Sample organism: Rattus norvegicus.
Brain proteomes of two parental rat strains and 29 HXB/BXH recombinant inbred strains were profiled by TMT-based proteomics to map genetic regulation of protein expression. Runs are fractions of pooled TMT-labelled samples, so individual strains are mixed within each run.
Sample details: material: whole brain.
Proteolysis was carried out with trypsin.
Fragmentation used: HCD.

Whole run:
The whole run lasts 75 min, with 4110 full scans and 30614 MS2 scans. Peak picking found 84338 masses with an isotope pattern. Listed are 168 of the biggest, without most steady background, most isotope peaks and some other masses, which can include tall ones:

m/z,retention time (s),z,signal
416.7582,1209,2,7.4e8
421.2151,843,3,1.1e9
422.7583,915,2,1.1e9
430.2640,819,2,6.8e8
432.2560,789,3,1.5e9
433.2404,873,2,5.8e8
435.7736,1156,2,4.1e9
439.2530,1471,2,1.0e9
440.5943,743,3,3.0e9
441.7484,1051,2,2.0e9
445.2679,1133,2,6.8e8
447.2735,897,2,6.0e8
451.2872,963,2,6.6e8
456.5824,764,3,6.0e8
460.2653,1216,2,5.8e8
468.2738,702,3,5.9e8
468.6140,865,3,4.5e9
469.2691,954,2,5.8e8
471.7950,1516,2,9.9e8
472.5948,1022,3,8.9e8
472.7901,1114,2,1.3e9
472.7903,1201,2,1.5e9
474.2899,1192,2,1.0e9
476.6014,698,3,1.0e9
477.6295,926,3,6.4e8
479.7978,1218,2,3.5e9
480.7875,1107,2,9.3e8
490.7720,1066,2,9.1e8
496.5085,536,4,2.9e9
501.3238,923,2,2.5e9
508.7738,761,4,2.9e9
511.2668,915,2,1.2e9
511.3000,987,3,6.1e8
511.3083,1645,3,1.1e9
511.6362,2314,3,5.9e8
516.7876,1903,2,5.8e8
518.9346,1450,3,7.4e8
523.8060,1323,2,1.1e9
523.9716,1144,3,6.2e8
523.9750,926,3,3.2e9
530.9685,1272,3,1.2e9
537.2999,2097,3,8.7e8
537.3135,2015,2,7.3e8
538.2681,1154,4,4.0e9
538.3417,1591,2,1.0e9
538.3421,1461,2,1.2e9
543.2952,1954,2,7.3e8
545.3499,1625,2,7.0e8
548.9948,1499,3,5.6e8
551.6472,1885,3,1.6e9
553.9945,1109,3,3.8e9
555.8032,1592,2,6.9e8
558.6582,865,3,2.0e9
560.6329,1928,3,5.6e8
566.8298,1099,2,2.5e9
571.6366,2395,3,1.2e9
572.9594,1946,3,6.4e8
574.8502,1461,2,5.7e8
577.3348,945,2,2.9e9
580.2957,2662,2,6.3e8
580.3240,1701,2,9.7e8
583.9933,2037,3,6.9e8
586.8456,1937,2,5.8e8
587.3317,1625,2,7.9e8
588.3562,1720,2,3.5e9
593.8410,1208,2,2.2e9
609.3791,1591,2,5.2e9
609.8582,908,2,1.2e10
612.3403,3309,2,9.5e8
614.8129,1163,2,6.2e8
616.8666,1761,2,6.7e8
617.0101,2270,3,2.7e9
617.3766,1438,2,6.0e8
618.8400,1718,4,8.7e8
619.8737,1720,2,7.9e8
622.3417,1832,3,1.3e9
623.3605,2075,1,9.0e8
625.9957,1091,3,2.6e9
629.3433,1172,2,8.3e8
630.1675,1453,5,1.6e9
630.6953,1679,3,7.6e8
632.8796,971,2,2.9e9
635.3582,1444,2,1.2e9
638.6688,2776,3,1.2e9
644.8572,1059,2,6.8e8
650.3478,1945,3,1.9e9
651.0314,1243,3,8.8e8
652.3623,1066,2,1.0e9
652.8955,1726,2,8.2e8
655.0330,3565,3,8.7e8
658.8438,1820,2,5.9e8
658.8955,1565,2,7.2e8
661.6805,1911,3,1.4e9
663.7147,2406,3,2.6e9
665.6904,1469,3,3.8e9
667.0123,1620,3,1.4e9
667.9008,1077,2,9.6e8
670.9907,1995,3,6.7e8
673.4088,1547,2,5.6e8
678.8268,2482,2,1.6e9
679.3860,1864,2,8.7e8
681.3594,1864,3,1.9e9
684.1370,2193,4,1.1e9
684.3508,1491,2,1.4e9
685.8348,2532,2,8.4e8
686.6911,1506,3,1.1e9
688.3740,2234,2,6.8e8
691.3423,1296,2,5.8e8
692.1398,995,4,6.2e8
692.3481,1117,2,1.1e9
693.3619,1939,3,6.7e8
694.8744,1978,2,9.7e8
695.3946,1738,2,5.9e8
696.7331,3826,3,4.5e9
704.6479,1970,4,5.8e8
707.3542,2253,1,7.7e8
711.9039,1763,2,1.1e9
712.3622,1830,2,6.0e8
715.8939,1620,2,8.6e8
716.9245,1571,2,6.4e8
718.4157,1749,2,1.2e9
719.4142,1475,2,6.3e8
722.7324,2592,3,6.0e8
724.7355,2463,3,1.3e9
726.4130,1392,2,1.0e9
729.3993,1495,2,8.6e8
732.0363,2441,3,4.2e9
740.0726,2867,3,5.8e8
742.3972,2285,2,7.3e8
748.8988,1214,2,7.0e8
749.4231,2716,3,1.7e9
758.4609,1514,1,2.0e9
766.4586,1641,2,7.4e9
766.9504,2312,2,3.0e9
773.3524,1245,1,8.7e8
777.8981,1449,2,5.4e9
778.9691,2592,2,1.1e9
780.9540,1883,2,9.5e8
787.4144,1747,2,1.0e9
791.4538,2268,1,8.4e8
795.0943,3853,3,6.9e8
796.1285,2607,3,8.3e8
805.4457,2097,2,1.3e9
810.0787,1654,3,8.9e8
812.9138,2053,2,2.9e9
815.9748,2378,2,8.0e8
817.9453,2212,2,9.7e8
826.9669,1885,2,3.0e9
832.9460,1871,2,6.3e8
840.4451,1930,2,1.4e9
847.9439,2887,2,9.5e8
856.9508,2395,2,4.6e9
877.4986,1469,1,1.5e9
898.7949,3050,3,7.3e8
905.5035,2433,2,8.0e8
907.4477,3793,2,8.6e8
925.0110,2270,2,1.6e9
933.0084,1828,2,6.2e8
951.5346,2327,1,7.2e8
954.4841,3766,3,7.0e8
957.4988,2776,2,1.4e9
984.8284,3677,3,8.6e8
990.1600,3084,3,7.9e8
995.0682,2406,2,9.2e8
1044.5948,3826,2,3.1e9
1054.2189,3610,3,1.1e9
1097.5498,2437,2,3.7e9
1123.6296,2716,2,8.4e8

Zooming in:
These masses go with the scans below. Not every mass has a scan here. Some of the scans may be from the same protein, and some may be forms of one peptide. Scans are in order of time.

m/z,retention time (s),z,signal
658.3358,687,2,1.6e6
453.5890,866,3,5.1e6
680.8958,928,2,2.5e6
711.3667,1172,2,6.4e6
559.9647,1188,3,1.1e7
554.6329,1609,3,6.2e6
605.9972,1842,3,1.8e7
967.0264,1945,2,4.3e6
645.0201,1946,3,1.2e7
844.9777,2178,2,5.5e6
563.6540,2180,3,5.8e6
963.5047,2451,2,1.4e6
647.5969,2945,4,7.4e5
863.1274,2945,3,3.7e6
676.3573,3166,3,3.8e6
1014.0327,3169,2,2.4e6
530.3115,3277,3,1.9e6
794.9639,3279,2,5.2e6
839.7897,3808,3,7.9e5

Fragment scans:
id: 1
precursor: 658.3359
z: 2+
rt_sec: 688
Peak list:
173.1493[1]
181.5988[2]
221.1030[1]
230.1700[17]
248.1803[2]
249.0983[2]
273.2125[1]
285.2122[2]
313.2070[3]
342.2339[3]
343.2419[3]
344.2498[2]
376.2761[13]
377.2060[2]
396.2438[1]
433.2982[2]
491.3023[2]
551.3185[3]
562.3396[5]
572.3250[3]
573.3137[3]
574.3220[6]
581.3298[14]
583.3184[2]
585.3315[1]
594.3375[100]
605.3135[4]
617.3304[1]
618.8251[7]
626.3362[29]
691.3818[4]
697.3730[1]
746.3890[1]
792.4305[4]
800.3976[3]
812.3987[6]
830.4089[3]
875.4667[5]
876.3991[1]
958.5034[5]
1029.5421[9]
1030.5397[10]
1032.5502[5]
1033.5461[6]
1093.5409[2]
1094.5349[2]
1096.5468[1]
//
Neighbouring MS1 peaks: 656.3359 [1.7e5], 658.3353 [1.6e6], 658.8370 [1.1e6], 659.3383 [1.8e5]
Suggested sequence: [TMT6plex]-M[Oxidation]M[Oxidation]ETEGK[TMT6plex] (confidence 90%)
Marked peaks: p-CH4SO²⁺ at 626.34; cleaved tag at 230.17; y1 at 376.28; y6-CH4SO at 875.47; y3 at 562.34; y5 at 792.43; b1 at 377.21; y2 at 433.30; b6-CH4SO at 876.40

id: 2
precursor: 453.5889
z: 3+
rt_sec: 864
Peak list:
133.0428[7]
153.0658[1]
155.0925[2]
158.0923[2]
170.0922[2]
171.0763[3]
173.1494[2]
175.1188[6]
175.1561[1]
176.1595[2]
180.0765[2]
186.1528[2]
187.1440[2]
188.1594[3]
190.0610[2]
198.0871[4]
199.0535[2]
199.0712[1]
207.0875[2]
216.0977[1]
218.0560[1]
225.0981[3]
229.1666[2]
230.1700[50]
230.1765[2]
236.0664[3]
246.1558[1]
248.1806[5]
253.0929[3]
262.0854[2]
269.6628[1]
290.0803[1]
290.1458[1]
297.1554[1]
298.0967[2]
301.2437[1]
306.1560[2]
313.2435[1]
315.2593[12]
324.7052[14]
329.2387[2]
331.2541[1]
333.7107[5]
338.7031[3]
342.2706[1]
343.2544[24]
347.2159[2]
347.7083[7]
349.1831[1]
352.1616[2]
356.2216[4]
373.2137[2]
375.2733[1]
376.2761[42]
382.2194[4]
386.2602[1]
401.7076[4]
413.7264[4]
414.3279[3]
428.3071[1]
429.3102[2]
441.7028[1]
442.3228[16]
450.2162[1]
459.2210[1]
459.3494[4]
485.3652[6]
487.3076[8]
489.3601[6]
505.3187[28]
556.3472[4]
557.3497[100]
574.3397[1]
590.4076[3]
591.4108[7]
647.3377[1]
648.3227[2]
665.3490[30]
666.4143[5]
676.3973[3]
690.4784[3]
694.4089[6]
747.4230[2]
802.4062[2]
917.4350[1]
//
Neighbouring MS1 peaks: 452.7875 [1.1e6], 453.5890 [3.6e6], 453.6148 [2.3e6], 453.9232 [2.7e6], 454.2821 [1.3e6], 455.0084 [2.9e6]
Suggested sequence: [TMT6plex]-IVDHC[Carbamidomethyl]EK[TMT6plex] (confidence 99%)
Marked peaks: b3 at 557.35; cleaved tag at 230.17; y1 at 376.28; y3 at 665.35; y2 at 505.32; b1 at 343.25; b2 at 442.32; a1 at 315.26; y2-H2O at 487.31; imm. C(cam) at 133.04; b4²⁺ at 347.71; b4 at 694.41; a4 at 666.41; y4²⁺ at 401.71; b4-H2O²⁺ at 338.70; int. DH at 253.09; b4-H2O at 676.40; a2 at 414.33; int. DH-CO at 225.10; int. VDH at 352.16; int. HC[Carbamidomethyl] at 298.10; int. C[Carbamidomethyl]E-CO at 262.09; y4 at 802.41; y3-NH3 at 648.32; y5²⁺ at 459.22; int. C[Carbamidomethyl]E at 290.08; y5 at 917.44; y5-H2O²⁺ at 450.22; y3-H2O at 647.34

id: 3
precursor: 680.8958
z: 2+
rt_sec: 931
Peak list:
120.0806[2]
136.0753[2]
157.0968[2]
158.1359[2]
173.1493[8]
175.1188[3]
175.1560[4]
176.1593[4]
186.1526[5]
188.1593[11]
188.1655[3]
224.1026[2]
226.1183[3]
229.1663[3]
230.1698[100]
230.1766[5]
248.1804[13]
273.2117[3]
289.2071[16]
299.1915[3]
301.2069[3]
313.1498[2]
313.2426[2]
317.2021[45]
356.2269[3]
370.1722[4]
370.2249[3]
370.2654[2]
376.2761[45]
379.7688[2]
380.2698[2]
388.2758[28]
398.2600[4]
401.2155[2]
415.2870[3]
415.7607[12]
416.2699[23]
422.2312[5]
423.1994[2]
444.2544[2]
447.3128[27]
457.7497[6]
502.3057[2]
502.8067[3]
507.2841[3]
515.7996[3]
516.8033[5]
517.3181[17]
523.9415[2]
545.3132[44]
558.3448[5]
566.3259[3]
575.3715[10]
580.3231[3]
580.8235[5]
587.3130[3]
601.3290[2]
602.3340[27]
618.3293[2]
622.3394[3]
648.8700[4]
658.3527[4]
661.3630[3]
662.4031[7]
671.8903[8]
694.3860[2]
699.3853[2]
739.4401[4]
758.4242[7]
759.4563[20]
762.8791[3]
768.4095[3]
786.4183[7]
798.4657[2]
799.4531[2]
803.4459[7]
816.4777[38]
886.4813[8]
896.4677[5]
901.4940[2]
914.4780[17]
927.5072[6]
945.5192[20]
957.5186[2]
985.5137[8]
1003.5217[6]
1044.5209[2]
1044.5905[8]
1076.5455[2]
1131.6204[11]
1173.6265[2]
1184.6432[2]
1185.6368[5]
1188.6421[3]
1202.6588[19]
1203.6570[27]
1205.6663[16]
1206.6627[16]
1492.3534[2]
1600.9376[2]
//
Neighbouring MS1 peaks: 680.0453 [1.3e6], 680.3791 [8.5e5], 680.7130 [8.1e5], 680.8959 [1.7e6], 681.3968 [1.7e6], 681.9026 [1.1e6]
Suggested sequence: [TMT6plex]-SVEQQPSK[TMT6plex] (confidence 70%)
Marked peaks: cleaved tag at 230.17; y1 at 376.28; b1 at 317.20; b3 at 545.31; y5 at 816.48; a2 at 388.28; b2 at 416.27; y6 at 945.52; a3 at 517.32; a1 at 289.21; p-H2O²⁺ at 671.89; y7 at 1044.59; b7 at 985.51; y6-H2O at 927.51; b2-H2O at 398.26; int. QPS at 313.15; y5-NH3 at 799.45; y5-H2O at 798.47; a7 at 957.52

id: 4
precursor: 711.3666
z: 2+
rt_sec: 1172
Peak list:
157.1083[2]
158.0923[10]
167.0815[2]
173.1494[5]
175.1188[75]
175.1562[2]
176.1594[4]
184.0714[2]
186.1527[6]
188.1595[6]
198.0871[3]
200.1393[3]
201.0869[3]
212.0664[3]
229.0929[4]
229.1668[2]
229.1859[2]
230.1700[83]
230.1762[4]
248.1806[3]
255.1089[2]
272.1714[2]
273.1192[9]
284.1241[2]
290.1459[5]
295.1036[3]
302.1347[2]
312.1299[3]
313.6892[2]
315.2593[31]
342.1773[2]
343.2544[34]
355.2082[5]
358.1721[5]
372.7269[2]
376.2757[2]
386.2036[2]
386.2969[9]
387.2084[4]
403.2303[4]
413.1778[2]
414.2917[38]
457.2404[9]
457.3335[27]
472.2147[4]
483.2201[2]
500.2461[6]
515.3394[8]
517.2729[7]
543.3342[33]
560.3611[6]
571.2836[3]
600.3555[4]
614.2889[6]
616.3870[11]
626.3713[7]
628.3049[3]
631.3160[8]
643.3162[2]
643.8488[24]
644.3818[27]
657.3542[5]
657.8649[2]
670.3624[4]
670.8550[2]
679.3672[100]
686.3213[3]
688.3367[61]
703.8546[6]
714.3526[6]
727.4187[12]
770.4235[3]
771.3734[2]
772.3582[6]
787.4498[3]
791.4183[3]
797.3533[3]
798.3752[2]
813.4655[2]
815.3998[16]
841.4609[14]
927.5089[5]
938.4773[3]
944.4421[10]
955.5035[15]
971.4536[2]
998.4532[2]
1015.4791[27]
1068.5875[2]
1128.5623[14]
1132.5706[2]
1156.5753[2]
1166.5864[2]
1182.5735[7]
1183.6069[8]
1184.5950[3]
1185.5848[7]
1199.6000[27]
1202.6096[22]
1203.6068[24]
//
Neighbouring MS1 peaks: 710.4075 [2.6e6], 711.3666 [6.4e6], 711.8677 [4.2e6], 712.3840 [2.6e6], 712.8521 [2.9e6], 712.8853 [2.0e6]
Suggested sequence: [TMT6plex]-LAETM[Oxidation]NNIDR (confidence 99%)
Marked peaks: p-CH4SO²⁺ at 679.37; cleaved tag at 230.17; y1 at 175.12; b2 at 414.29; b1 at 343.25; b3 at 543.33; a1 at 315.26; b4 at 644.38; y9-CH4SO at 1015.48; y7-CH4SO at 815.40; b7-CH4SO at 955.50; b6-CH4SO at 841.46; b5-CH4SO at 727.42; a4 at 616.39; y8-CH4SO at 944.44; y1-NH3 at 158.09; y2-NH3 at 273.12; a2 at 386.30; y5 at 631.32; a3 at 515.34; b4-H2O at 626.37; y4 at 517.27; y4-NH3 at 500.25; y5-NH3 at 614.29; y6-CH4SO at 714.35; y2 at 290.15; y3 at 403.23; b5 at 791.42; int. NNI at 342.18; int. AET-H2O at 284.12; y1-H2O at 157.11; y3-NH3 at 386.20; b8-CH4SO at 1068.59; int. AET at 302.13

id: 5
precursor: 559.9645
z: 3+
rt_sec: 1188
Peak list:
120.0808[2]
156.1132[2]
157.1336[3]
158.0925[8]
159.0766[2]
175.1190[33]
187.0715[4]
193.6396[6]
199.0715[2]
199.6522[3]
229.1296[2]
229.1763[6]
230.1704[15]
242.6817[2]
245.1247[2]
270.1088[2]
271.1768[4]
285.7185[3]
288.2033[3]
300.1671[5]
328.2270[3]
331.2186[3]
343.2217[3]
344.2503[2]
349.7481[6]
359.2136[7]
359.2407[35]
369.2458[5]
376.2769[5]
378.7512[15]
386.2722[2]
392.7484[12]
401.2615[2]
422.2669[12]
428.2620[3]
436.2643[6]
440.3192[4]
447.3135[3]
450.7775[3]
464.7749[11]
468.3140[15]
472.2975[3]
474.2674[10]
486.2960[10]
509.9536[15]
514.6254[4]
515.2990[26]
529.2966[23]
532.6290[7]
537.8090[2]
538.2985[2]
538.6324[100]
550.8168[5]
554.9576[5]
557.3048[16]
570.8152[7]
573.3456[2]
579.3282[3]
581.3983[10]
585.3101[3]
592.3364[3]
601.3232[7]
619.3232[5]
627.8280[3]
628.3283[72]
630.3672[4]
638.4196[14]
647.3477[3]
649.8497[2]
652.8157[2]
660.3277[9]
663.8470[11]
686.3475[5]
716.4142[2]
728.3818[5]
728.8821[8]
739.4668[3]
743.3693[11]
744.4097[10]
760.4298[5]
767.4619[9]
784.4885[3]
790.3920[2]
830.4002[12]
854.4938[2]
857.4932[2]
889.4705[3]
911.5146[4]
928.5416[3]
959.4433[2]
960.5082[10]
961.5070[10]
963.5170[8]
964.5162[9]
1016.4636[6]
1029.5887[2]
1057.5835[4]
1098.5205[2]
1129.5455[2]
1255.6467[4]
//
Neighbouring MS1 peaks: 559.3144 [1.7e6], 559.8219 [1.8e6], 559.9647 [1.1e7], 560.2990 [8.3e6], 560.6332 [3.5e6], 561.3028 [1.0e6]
Suggested sequence: [TMT6plex]-RVLGESGEM[Oxidation]DALR (confidence 99%)
Marked peaks: p-CH4SO³⁺ at 538.63; y3 at 359.24; y1 at 175.12; b8²⁺ at 529.30; y5-CH4SO at 557.30; b2-NH3 at 468.31; cleaved tag at 230.17; b4-NH3 at 638.42; b5²⁺ at 392.75; y8-CH4SO at 830.40; y7-CH4SO at 743.37; b7²⁺ at 464.77; b3-NH3 at 581.40; y4 at 474.27; b5-NH3 at 767.46; b10²⁺ at 660.33; y1-NH3 at 158.09; b1²⁺ at 193.64; y10-CH4SO at 1016.46; b6²⁺ at 436.26; y6-CH4SO at 686.35; y2-NH3 at 271.18; b10-CH4SO at 1255.65; b7-NH3 at 911.51; b8 at 1057.58; b5 at 784.49; y2 at 288.20; b4²⁺ at 328.23; b7 at 928.54; a8 at 1029.59; b6-NH3 at 854.49; b1 at 386.27; y11-CH4SO at 1129.55; y9-CH4SO at 959.44

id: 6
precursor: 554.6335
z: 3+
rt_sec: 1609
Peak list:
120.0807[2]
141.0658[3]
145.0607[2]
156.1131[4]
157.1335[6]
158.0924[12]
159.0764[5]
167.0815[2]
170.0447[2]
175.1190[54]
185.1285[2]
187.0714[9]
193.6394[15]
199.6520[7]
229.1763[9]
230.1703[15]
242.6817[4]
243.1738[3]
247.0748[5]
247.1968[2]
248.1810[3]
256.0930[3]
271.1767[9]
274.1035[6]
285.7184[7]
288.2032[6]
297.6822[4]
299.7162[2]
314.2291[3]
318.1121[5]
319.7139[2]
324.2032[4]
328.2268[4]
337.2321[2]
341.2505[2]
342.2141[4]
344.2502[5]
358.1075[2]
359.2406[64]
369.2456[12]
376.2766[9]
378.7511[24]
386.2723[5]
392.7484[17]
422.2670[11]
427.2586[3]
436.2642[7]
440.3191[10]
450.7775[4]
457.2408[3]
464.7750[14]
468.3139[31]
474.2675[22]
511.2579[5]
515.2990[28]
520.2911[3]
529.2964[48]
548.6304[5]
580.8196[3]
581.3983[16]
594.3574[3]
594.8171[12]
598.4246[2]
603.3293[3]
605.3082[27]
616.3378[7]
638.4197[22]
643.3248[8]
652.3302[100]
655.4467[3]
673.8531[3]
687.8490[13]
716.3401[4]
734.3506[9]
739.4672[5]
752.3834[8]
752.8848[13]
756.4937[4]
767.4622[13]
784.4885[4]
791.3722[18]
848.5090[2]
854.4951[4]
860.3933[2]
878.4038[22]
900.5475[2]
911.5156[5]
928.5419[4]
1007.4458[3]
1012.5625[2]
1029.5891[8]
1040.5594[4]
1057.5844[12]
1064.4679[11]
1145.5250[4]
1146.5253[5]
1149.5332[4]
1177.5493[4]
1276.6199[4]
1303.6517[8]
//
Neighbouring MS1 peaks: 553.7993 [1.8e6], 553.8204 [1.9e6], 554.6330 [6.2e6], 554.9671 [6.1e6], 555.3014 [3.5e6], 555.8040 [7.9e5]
Compared with scan 5, this peptide measures about 15.99 Da lighter. Recurring here: that scan's b7, b7²⁺, b8, b8²⁺, y1, y2, y3 and y4. Shifted by that mass, divided by the ion's charge: scan 5's b10²⁺ to 652.33.
Suggested sequence: [TMT6plex]-RVLGESGEMDALR (confidence 99%)
Marked peaks: b10²⁺ at 652.33; y3 at 359.24; y1 at 175.12; b8²⁺ at 529.30; b2-NH3 at 468.31; y5 at 605.31; b4-NH3 at 638.42; y4 at 474.27; y8 at 878.40; y7 at 791.37; b5²⁺ at 392.75; b3-NH3 at 581.40; cleaved tag at 230.17; b1²⁺ at 193.64; b7²⁺ at 464.78; b11²⁺ at 687.85; b5-NH3 at 767.46; b9²⁺ at 594.82; y1-NH3 at 158.09; b8 at 1057.58; y10 at 1064.47; y2-NH3 at 271.18; y6 at 734.35; int. GE at 187.07; b10 at 1303.65; b10-H2O²⁺ at 643.32; a8 at 1029.59; b6²⁺ at 436.26; y2 at 288.20; int. GES at 274.10; int. AL-CO at 157.13; int. GEM at 318.11; b1 at 386.27; p-H2O³⁺ at 548.63; b7-NH3 at 911.52; int. GE-CO at 159.08; int. MD at 247.07; y11 at 1177.55; y3-NH3 at 342.21; b5 at 784.49; a5 at 756.49; b7 at 928.54; b4²⁺ at 328.23; b8-NH3 at 1040.56; y6-H2O at 716.34; y12 at 1276.62; b6-NH3 at 854.50; int. GES-H2O at 256.09; b8-H2O²⁺ at 520.29; b2²⁺ at 243.17; y9 at 1007.45; y4-NH3 at 457.24; b4 at 655.45; b6-H2O²⁺ at 427.26; y8-H2O at 860.39; int. AL at 185.13; int. SG at 145.06; a7 at 900.55; b3 at 598.42; b3²⁺ at 299.72; b4-NH3²⁺ at 319.71

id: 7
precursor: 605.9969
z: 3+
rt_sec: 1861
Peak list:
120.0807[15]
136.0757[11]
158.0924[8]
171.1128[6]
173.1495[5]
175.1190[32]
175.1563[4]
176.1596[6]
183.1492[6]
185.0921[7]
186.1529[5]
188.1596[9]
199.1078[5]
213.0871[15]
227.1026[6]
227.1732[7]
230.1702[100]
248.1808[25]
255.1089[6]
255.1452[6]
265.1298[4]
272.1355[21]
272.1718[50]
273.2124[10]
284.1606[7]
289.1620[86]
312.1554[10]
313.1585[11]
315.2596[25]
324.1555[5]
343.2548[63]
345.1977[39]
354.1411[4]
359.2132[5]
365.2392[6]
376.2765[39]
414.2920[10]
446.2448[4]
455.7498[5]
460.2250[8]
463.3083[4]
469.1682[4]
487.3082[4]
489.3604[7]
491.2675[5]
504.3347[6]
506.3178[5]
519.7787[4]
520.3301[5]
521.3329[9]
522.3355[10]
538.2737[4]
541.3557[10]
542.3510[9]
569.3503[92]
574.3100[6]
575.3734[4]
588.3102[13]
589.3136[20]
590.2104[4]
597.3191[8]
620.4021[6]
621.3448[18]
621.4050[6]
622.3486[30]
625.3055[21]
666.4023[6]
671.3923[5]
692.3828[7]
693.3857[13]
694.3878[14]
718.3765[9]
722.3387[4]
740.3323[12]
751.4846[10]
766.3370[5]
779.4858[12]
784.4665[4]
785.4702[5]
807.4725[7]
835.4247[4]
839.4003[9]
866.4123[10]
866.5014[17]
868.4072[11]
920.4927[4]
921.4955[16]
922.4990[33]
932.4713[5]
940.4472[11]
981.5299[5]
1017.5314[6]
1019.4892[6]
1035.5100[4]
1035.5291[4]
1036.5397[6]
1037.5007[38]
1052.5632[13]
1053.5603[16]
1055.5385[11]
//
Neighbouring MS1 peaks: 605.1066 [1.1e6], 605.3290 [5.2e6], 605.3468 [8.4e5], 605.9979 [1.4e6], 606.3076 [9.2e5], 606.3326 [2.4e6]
Suggested sequence: [TMT6plex]-IPEPIPTVDSHEPR (confidence 99%)
Marked peaks: cleaved tag at 230.17; b3 at 569.35; b1 at 343.25; y2 at 272.17; y9 at 1037.50; y1 at 175.12; a1 at 315.26; y5 at 625.31; b5 at 779.49; y6 at 740.33; y5²⁺ at 313.16; y8 at 940.45; a3 at 541.36; y7 at 839.40; y1-NH3 at 158.09; b4 at 666.40; y9-H2O at 1019.49; y2-NH3 at 255.15; int. PEP at 324.16; y4 at 538.27; int. SHE at 354.14; int. DSHE at 469.17

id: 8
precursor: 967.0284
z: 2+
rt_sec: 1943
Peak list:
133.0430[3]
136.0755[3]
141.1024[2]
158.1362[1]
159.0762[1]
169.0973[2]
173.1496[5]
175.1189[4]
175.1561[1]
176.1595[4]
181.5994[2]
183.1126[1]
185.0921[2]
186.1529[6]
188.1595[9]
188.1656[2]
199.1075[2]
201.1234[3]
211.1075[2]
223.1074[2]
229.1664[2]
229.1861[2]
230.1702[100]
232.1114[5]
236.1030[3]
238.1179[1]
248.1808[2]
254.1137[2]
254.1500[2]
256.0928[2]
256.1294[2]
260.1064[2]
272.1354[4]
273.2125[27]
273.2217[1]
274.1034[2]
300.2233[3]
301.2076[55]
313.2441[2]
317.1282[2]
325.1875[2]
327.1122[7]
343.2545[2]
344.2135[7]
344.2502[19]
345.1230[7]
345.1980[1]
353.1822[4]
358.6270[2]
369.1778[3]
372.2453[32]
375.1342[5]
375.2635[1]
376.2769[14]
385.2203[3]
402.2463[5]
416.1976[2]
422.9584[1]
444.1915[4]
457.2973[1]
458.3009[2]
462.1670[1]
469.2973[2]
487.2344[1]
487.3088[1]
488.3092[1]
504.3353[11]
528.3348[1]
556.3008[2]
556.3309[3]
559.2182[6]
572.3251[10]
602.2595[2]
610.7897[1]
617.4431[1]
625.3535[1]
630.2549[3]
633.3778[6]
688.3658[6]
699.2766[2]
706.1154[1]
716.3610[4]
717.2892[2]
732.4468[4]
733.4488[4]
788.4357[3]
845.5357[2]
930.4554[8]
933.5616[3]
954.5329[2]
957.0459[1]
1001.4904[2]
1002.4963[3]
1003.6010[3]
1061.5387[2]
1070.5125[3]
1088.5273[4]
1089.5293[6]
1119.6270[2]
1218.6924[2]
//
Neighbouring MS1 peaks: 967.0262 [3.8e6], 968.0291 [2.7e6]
Suggested sequence: [TMT6plex]-AAPSC[Carbamidomethyl]VDASIVEQK[TMT6plex] (confidence 99%)
Marked peaks: cleaved tag at 230.17; b1 at 301.21; b2 at 372.25; a1 at 273.21; a2 at 344.25; y1 at 376.28; y2 at 504.34; b7 at 930.46; int. PSC[Carbamidomethyl]-H2O at 327.11; int. PSC[Carbamidomethyl] at 345.12; a5 at 688.37; y3 at 633.38; int. PSC[Carbamidomethyl]VD at 559.22; int. C[Carbamidomethyl]VD at 375.13; b5 at 716.36; int. PSC[Carbamidomethyl]V at 444.19; y4 at 732.45; b9 at 1088.53; b9-H2O at 1070.51; int. PSC[Carbamidomethyl]VDA at 630.25; b4 at 556.33; y7 at 1003.60; imm. C(cam) at 133.04; b3 at 469.30; y5 at 845.54; int. DAS at 274.10; b8 at 1001.49; int. APS at 256.13; int. DAS-H2O at 256.09; int. APS-H2O at 238.12; int. SC[Carbamidomethyl]VD at 462.17; y2-NH3 at 487.31; a4 at 528.33

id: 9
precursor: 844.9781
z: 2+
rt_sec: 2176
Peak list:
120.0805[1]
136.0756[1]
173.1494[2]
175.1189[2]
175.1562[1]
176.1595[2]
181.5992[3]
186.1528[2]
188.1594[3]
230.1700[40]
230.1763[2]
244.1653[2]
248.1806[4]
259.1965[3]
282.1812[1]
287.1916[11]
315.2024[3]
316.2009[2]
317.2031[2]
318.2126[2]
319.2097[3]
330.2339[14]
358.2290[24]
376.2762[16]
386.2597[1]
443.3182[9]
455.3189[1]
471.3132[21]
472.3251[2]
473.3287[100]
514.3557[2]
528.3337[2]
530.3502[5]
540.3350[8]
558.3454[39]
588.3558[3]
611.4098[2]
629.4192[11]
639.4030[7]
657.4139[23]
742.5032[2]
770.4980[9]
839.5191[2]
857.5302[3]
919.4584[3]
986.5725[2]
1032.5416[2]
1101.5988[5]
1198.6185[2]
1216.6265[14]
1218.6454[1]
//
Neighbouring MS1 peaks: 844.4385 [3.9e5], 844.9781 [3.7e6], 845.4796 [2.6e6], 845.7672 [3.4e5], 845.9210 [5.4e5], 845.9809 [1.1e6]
Suggested sequence: [TMT6plex]-GALSVISEDDPK[TMT6plex] (confidence 99%)
Marked peaks: y2 at 473.33; cleaved tag at 230.17; b4 at 558.35; b2 at 358.23; b5 at 657.41; b3 at 471.31; y1 at 376.28; a2 at 330.23; b10 at 1216.63; b1 at 287.19; a5 at 629.42; a3 at 443.32; b6 at 770.50; b4-H2O at 540.34; b5-H2O at 639.40; a4 at 530.35; b9 at 1101.60; y6 at 919.46; b7 at 857.53; y3 at 588.36; a1 at 259.20; a6 at 742.50; b7-H2O at 839.52; b8 at 986.57; y7 at 1032.54; b10-H2O at 1198.62; y2-H2O at 455.32; y9 at 1218.65

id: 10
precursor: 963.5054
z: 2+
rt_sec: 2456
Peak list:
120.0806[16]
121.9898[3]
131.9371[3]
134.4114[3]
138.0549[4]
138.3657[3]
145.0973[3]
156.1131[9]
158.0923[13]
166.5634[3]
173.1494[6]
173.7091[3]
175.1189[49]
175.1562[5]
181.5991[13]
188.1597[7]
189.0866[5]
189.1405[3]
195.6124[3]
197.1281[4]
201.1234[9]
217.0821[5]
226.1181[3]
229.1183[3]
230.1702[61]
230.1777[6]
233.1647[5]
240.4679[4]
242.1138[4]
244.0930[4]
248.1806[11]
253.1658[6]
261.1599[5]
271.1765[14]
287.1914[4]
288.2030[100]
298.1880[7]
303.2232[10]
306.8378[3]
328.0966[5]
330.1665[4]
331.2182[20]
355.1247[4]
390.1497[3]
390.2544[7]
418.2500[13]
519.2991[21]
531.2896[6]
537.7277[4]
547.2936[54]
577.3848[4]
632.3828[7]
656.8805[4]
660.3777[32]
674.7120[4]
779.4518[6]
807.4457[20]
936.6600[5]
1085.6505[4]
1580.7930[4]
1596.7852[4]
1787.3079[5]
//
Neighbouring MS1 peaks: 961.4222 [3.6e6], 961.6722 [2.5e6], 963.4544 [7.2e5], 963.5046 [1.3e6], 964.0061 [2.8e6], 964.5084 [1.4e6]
Suggested sequence: [TMT6plex]-TSEIFLSSTAEGADLR (confidence 99%)
Marked peaks: y2 at 288.20; cleaved tag at 230.17; b3 at 547.29; y1 at 175.12; b4 at 660.38; a3 at 519.30; b1 at 331.22; b5 at 807.45; imm. F at 120.08; y2-NH3 at 271.18; y1-NH3 at 158.09; b2 at 418.25; a1 at 303.22; int. LS at 201.12; a2 at 390.25; a4 at 632.38; a5 at 779.45; y5 at 531.29; int. IF at 261.16; int. SE at 217.08; int. IF-CO at 233.16; int. ST at 189.09; int. GAD at 244.09; int. SEI at 330.17; int. DL at 229.12

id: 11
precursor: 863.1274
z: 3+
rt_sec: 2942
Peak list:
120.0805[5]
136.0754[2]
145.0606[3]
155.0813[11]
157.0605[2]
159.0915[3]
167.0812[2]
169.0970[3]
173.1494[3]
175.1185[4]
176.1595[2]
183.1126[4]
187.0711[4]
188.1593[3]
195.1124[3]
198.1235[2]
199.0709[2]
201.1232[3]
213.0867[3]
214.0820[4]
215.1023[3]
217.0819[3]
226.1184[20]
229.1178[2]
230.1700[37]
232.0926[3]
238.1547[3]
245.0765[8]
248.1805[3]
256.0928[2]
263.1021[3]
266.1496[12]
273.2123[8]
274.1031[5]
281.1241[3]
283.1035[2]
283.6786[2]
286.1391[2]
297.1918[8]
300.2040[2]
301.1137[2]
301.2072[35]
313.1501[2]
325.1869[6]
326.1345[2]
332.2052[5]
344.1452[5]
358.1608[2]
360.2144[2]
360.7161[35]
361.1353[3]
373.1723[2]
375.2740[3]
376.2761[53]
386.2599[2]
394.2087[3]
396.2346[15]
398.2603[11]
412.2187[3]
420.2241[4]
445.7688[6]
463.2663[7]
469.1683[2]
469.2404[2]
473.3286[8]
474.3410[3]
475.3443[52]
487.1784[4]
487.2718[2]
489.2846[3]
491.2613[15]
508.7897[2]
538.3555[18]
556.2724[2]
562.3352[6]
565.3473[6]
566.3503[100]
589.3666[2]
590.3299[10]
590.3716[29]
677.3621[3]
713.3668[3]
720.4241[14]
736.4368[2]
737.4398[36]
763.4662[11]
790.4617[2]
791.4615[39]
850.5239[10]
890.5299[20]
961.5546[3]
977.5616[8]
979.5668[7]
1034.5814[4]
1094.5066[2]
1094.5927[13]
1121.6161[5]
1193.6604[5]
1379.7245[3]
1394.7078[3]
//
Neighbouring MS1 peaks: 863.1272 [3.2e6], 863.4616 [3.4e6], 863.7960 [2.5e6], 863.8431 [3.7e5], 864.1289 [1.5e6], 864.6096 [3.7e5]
Suggested sequence: [TMT6plex]-APPAPGAVSGSSGEVDELFDVK[TMT6plex] (confidence 99%)
Marked peaks: b4 at 566.35; y1 at 376.28; y2 at 475.34; b7 at 791.46; cleaved tag at 230.17; y4 at 737.44; b1 at 301.21; y3 at 590.37; b8 at 890.53; int. APG at 226.12; a4 at 538.36; int. PPAPGA at 491.26; b6 at 720.42; y7 at 1094.59; int. PPA at 266.15; b2 at 398.26; int. PG at 155.08; a7 at 763.47; y5 at 850.52; a1 at 273.21; b9 at 977.56; int. DE at 245.08; y6 at 979.57; int. PGAV at 325.19; imm. F at 120.08; int. SGE at 274.10; int. EVD at 344.15; y8 at 1193.66; b11 at 1121.62; int. GE at 187.07; b10 at 1034.58; int. SGS-H2O at 214.08; int. PPAPG at 420.22; int. VD at 215.10; int. PP at 195.11; int. PAPGA at 394.21; int. PGAVS at 412.22; y6-H2O at 961.55; b14 at 1394.71; int. SSGE at 361.14; int. DE-CO at 217.08; int. EV-CO at 201.12; int. SG at 145.06; y10 at 1379.72; int. FD at 263.10; int. PA at 169.10; int. SGS at 232.09; int. EVD-H2O at 326.13; int. SGE-H2O at 256.09; int. EV at 229.12; int. SGEV at 373.17; int. PGAVSG at 469.24; int. GEV at 286.14; int. DEL at 358.16; y4-H2O²⁺ at 360.21

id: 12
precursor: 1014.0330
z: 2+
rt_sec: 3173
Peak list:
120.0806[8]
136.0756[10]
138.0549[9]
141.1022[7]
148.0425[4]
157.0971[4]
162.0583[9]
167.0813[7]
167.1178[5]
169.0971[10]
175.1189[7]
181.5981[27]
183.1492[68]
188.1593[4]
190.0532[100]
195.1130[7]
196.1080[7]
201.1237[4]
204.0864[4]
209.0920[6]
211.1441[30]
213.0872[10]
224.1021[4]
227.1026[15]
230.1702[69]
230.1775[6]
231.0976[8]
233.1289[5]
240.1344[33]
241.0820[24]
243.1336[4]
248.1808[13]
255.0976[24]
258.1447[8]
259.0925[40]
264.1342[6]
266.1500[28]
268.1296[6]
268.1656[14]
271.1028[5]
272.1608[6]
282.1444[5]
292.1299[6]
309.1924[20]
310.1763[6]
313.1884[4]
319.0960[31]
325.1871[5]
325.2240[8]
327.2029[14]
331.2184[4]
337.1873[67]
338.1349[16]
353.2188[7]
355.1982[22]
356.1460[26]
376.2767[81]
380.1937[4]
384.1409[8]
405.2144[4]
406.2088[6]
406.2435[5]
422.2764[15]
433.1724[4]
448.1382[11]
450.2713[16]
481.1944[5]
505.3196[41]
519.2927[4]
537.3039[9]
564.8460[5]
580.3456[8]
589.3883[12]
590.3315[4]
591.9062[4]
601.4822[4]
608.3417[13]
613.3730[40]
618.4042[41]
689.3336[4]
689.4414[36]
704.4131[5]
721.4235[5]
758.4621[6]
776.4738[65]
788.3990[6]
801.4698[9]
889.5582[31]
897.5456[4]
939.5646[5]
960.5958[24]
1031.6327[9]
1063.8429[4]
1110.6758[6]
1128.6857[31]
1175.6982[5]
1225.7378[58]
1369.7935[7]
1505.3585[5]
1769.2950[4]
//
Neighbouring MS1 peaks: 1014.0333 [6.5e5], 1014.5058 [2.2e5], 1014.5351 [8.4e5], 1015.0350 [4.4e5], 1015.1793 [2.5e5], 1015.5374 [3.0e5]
Suggested sequence: [Acetyl]-M[Oxidation]EEPLGSPPAALSALEK[TMT6plex] (confidence 99%)
Marked peaks: b1 at 190.05; y1 at 376.28; cleaved tag at 230.17; int. PL-CO at 183.15; int. PPAA at 337.19; y5 at 776.47; y10 at 1225.74; y3 at 618.40; y2 at 505.32; int. EE at 259.09; y10²⁺ at 613.37; y4 at 689.44; int. PAA at 240.13; y9 at 1128.69; y6 at 889.56; b2 at 319.10; int. PL at 211.14; int. PPA at 266.15; int. EEP at 356.15; y7 at 960.60; b2-CH4SO at 255.10; int. EE-H2O at 241.08; int. PLGS at 355.20; int. PPAAL at 450.27; int. EEP-H2O at 338.13; int. EP at 227.10; int. PLG at 268.17; b3 at 448.14; int. PA at 169.10; int. PPAALS at 537.30; a1 at 162.06; y8 at 1031.63; int. EE-CO at 231.10; int. LGS at 258.14; b3-CH4SO at 384.14; int. PA-CO at 141.10; y12 at 1369.79; int. PAAL at 353.22; int. PP at 195.11; int. SPP-H2O at 264.13; int. ALS at 272.16; y5-H2O at 758.46; int. EP-H2O at 209.09; y9-H2O at 1110.68; b4-CH4SO at 481.19; int. PP-CO at 167.12; y9²⁺ at 564.85; int. SPP at 282.14; int. LS at 201.12; int. LE at 243.13

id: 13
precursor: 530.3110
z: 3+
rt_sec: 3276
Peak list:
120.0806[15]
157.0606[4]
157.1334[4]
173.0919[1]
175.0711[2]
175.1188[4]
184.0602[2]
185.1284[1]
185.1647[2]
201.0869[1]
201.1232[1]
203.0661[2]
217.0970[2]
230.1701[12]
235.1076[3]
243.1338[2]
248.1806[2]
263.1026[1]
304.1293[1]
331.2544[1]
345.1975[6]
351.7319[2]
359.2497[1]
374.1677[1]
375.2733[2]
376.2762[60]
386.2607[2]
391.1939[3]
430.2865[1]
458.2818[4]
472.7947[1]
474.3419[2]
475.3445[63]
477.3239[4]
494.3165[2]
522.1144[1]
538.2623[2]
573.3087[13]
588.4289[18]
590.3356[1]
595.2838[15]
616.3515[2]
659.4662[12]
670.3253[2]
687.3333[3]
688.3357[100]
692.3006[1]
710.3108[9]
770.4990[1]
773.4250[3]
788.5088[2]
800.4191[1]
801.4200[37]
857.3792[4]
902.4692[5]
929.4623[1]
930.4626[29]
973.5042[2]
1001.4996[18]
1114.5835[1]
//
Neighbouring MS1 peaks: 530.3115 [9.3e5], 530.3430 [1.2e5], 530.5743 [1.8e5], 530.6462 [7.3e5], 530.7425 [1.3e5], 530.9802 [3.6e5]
Suggested sequence: [TMT6plex]-DLDDLEALVK[TMT6plex] (confidence 99%)
Marked peaks: b4 at 688.34; y2 at 475.34; y1 at 376.28; b5 at 801.42; b6 at 930.46; b7 at 1001.50; y3 at 588.43; b3 at 573.31; cleaved tag at 230.17; y4 at 659.47; b1 at 345.20; a6 at 902.47; b2 at 458.28; int. AL-CO at 157.13; a5 at 773.43; y5 at 788.51; a7 at 973.50; int. LE at 243.13; b4-H2O at 670.33; int. EA at 201.09; y5-H2O at 770.50; int. AL at 185.13; y1-NH3 at 359.25; int. EA-CO at 173.09; b8 at 1114.58; a2 at 430.29

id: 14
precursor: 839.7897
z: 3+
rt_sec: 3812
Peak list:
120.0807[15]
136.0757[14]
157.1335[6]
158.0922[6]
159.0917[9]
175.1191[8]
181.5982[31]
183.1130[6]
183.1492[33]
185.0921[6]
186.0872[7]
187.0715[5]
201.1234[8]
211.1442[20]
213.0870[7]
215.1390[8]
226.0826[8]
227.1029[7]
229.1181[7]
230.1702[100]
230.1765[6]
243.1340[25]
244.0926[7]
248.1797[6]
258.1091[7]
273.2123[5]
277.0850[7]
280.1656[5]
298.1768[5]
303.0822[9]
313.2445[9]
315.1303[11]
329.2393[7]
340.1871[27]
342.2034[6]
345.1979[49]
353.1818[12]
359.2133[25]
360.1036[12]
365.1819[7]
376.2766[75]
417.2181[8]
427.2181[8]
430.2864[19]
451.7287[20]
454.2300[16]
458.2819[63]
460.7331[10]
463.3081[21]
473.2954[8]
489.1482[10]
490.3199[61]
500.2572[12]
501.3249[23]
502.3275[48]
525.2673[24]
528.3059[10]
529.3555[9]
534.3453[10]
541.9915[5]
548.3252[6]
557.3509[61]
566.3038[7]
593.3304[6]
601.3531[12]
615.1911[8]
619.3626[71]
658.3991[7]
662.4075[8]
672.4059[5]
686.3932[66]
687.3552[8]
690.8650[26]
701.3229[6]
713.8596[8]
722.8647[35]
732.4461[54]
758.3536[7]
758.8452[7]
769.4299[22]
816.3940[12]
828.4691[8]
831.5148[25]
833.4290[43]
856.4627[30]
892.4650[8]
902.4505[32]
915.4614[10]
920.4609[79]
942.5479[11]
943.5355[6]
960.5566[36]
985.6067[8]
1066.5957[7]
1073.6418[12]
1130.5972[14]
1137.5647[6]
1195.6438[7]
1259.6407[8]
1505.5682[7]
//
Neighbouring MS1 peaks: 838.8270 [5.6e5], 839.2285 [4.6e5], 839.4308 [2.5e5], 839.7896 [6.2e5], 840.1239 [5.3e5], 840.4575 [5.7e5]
Suggested sequence: [TMT6plex]-EVVEM[Oxidation]SPLENAIEVLENK[TMT6plex] (confidence 99%)
Marked peaks: cleaved tag at 230.17; b6 at 920.46; y1 at 376.28; y3 at 619.36; b4 at 686.39; b2 at 458.28; b3 at 557.35; y2 at 490.32; y4 at 732.45; b5 at 833.43; y6 at 960.56; int. PL-CO at 183.15; b6-H2O at 902.45; b6-CH4SO at 856.46; int. PLE at 340.19; b1 at 359.21; y5 at 831.51; int. LE at 243.13; int. PLENA at 525.27; b5-CH4SO at 769.43; int. PL at 211.14; a2 at 430.29; int. PLEN at 454.23; b8 at 1130.60; y3-H2O at 601.35; y7 at 1073.64; y6-H2O at 942.55; int. ENA at 315.13; a3 at 529.36; int. EN-H2O at 226.08; int. LE-CO at 215.14; y2-NH3 at 473.30; int. VE-CO at 201.12; int. SPLE at 427.22; b9 at 1259.64; a6 at 892.47; b8-CH4SO at 1066.60; int. EN at 244.09; int. VE at 229.12; b9-CH4SO at 1195.64; int. EM[Oxidation] at 277.09; int. NA at 186.09; a4 at 658.40; int. SP at 185.09; int. IEV at 342.20; int. NA-CO at 158.09; y6-NH3 at 943.54; int. SPL at 298.18; int. SPL-H2O at 280.17
Further peaks fit a co-eluting peptide: [TMT6plex]-VQDDEVGDGTTSVTVLAAELLR, 3+, precursor 839.78. Ions: y1 at 175.12; y6 at 672.41; b4 at 687.36; b5 at 816.39; b6 at 915.46; y9 at 985.61

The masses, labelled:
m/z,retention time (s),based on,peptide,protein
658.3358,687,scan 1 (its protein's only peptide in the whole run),[TMT6plex]-M[Oxidation]M[Oxidation]ETEGK[TMT6plex],Gemin5 (rests on one peptide)
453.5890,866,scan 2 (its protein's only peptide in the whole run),[TMT6plex]-IVDHC[Carbamidomethyl]EK[TMT6plex],Bspry (rests on one peptide)
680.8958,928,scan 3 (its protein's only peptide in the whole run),[TMT6plex]-SVEQQPSK[TMT6plex] (uncertain),"Scaf11, if the peptide is right (rests on one peptide)"
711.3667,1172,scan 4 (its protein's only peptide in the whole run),[TMT6plex]-LAETM[Oxidation]NNIDR,Fnbp1l (rests on one peptide)
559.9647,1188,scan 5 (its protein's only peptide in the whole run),[TMT6plex]-RVLGESGEM[Oxidation]DALR,Scn2a (or a close relative) (rests on one peptide)
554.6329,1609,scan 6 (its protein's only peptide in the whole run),[TMT6plex]-RVLGESGEMDALR,Scn2a (or a close relative) (rests on one peptide)
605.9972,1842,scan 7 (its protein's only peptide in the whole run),[TMT6plex]-IPEPIPTVDSHEPR,Jpt2 (rests on one peptide)
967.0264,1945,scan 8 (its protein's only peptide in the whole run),[TMT6plex]-AAPSC[Carbamidomethyl]VDASIVEQK[TMT6plex],Tafa2 (rests on one peptide)
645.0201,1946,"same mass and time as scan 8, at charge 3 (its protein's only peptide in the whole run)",[TMT6plex]-AAPSC[Carbamidomethyl]VDASIVEQK[TMT6plex],Tafa2 (rests on one peptide)
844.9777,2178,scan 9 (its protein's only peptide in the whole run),[TMT6plex]-GALSVISEDDPK[TMT6plex],Fhip2a (rests on one peptide)
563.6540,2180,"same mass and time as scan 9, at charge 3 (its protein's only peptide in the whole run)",[TMT6plex]-GALSVISEDDPK[TMT6plex],Fhip2a (rests on one peptide)
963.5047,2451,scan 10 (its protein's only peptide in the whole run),[TMT6plex]-TSEIFLSSTAEGADLR,Ankhd1 (rests on one peptide)
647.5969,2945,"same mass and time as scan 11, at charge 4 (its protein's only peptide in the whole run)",[TMT6plex]-APPAPGAVSGSSGEVDELFDVK[TMT6plex],Cope (rests on one peptide)
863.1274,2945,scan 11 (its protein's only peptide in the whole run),[TMT6plex]-APPAPGAVSGSSGEVDELFDVK[TMT6plex],Cope (rests on one peptide)
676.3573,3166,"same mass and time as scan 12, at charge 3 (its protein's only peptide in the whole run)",[Acetyl]-M[Oxidation]EEPLGSPPAALSALEK[TMT6plex],Rilpl1 (rests on one peptide)
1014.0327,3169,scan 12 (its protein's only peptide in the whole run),[Acetyl]-M[Oxidation]EEPLGSPPAALSALEK[TMT6plex],Rilpl1 (rests on one peptide)
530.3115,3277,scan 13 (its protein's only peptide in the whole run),[TMT6plex]-DLDDLEALVK[TMT6plex],Prpf40b (rests on one peptide)
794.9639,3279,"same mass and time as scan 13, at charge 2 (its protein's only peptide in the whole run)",[TMT6plex]-DLDDLEALVK[TMT6plex],Prpf40b (rests on one peptide)
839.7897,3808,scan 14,[TMT6plex]-EVVEM[Oxidation]SPLENAIEVLENK[TMT6plex],Dock4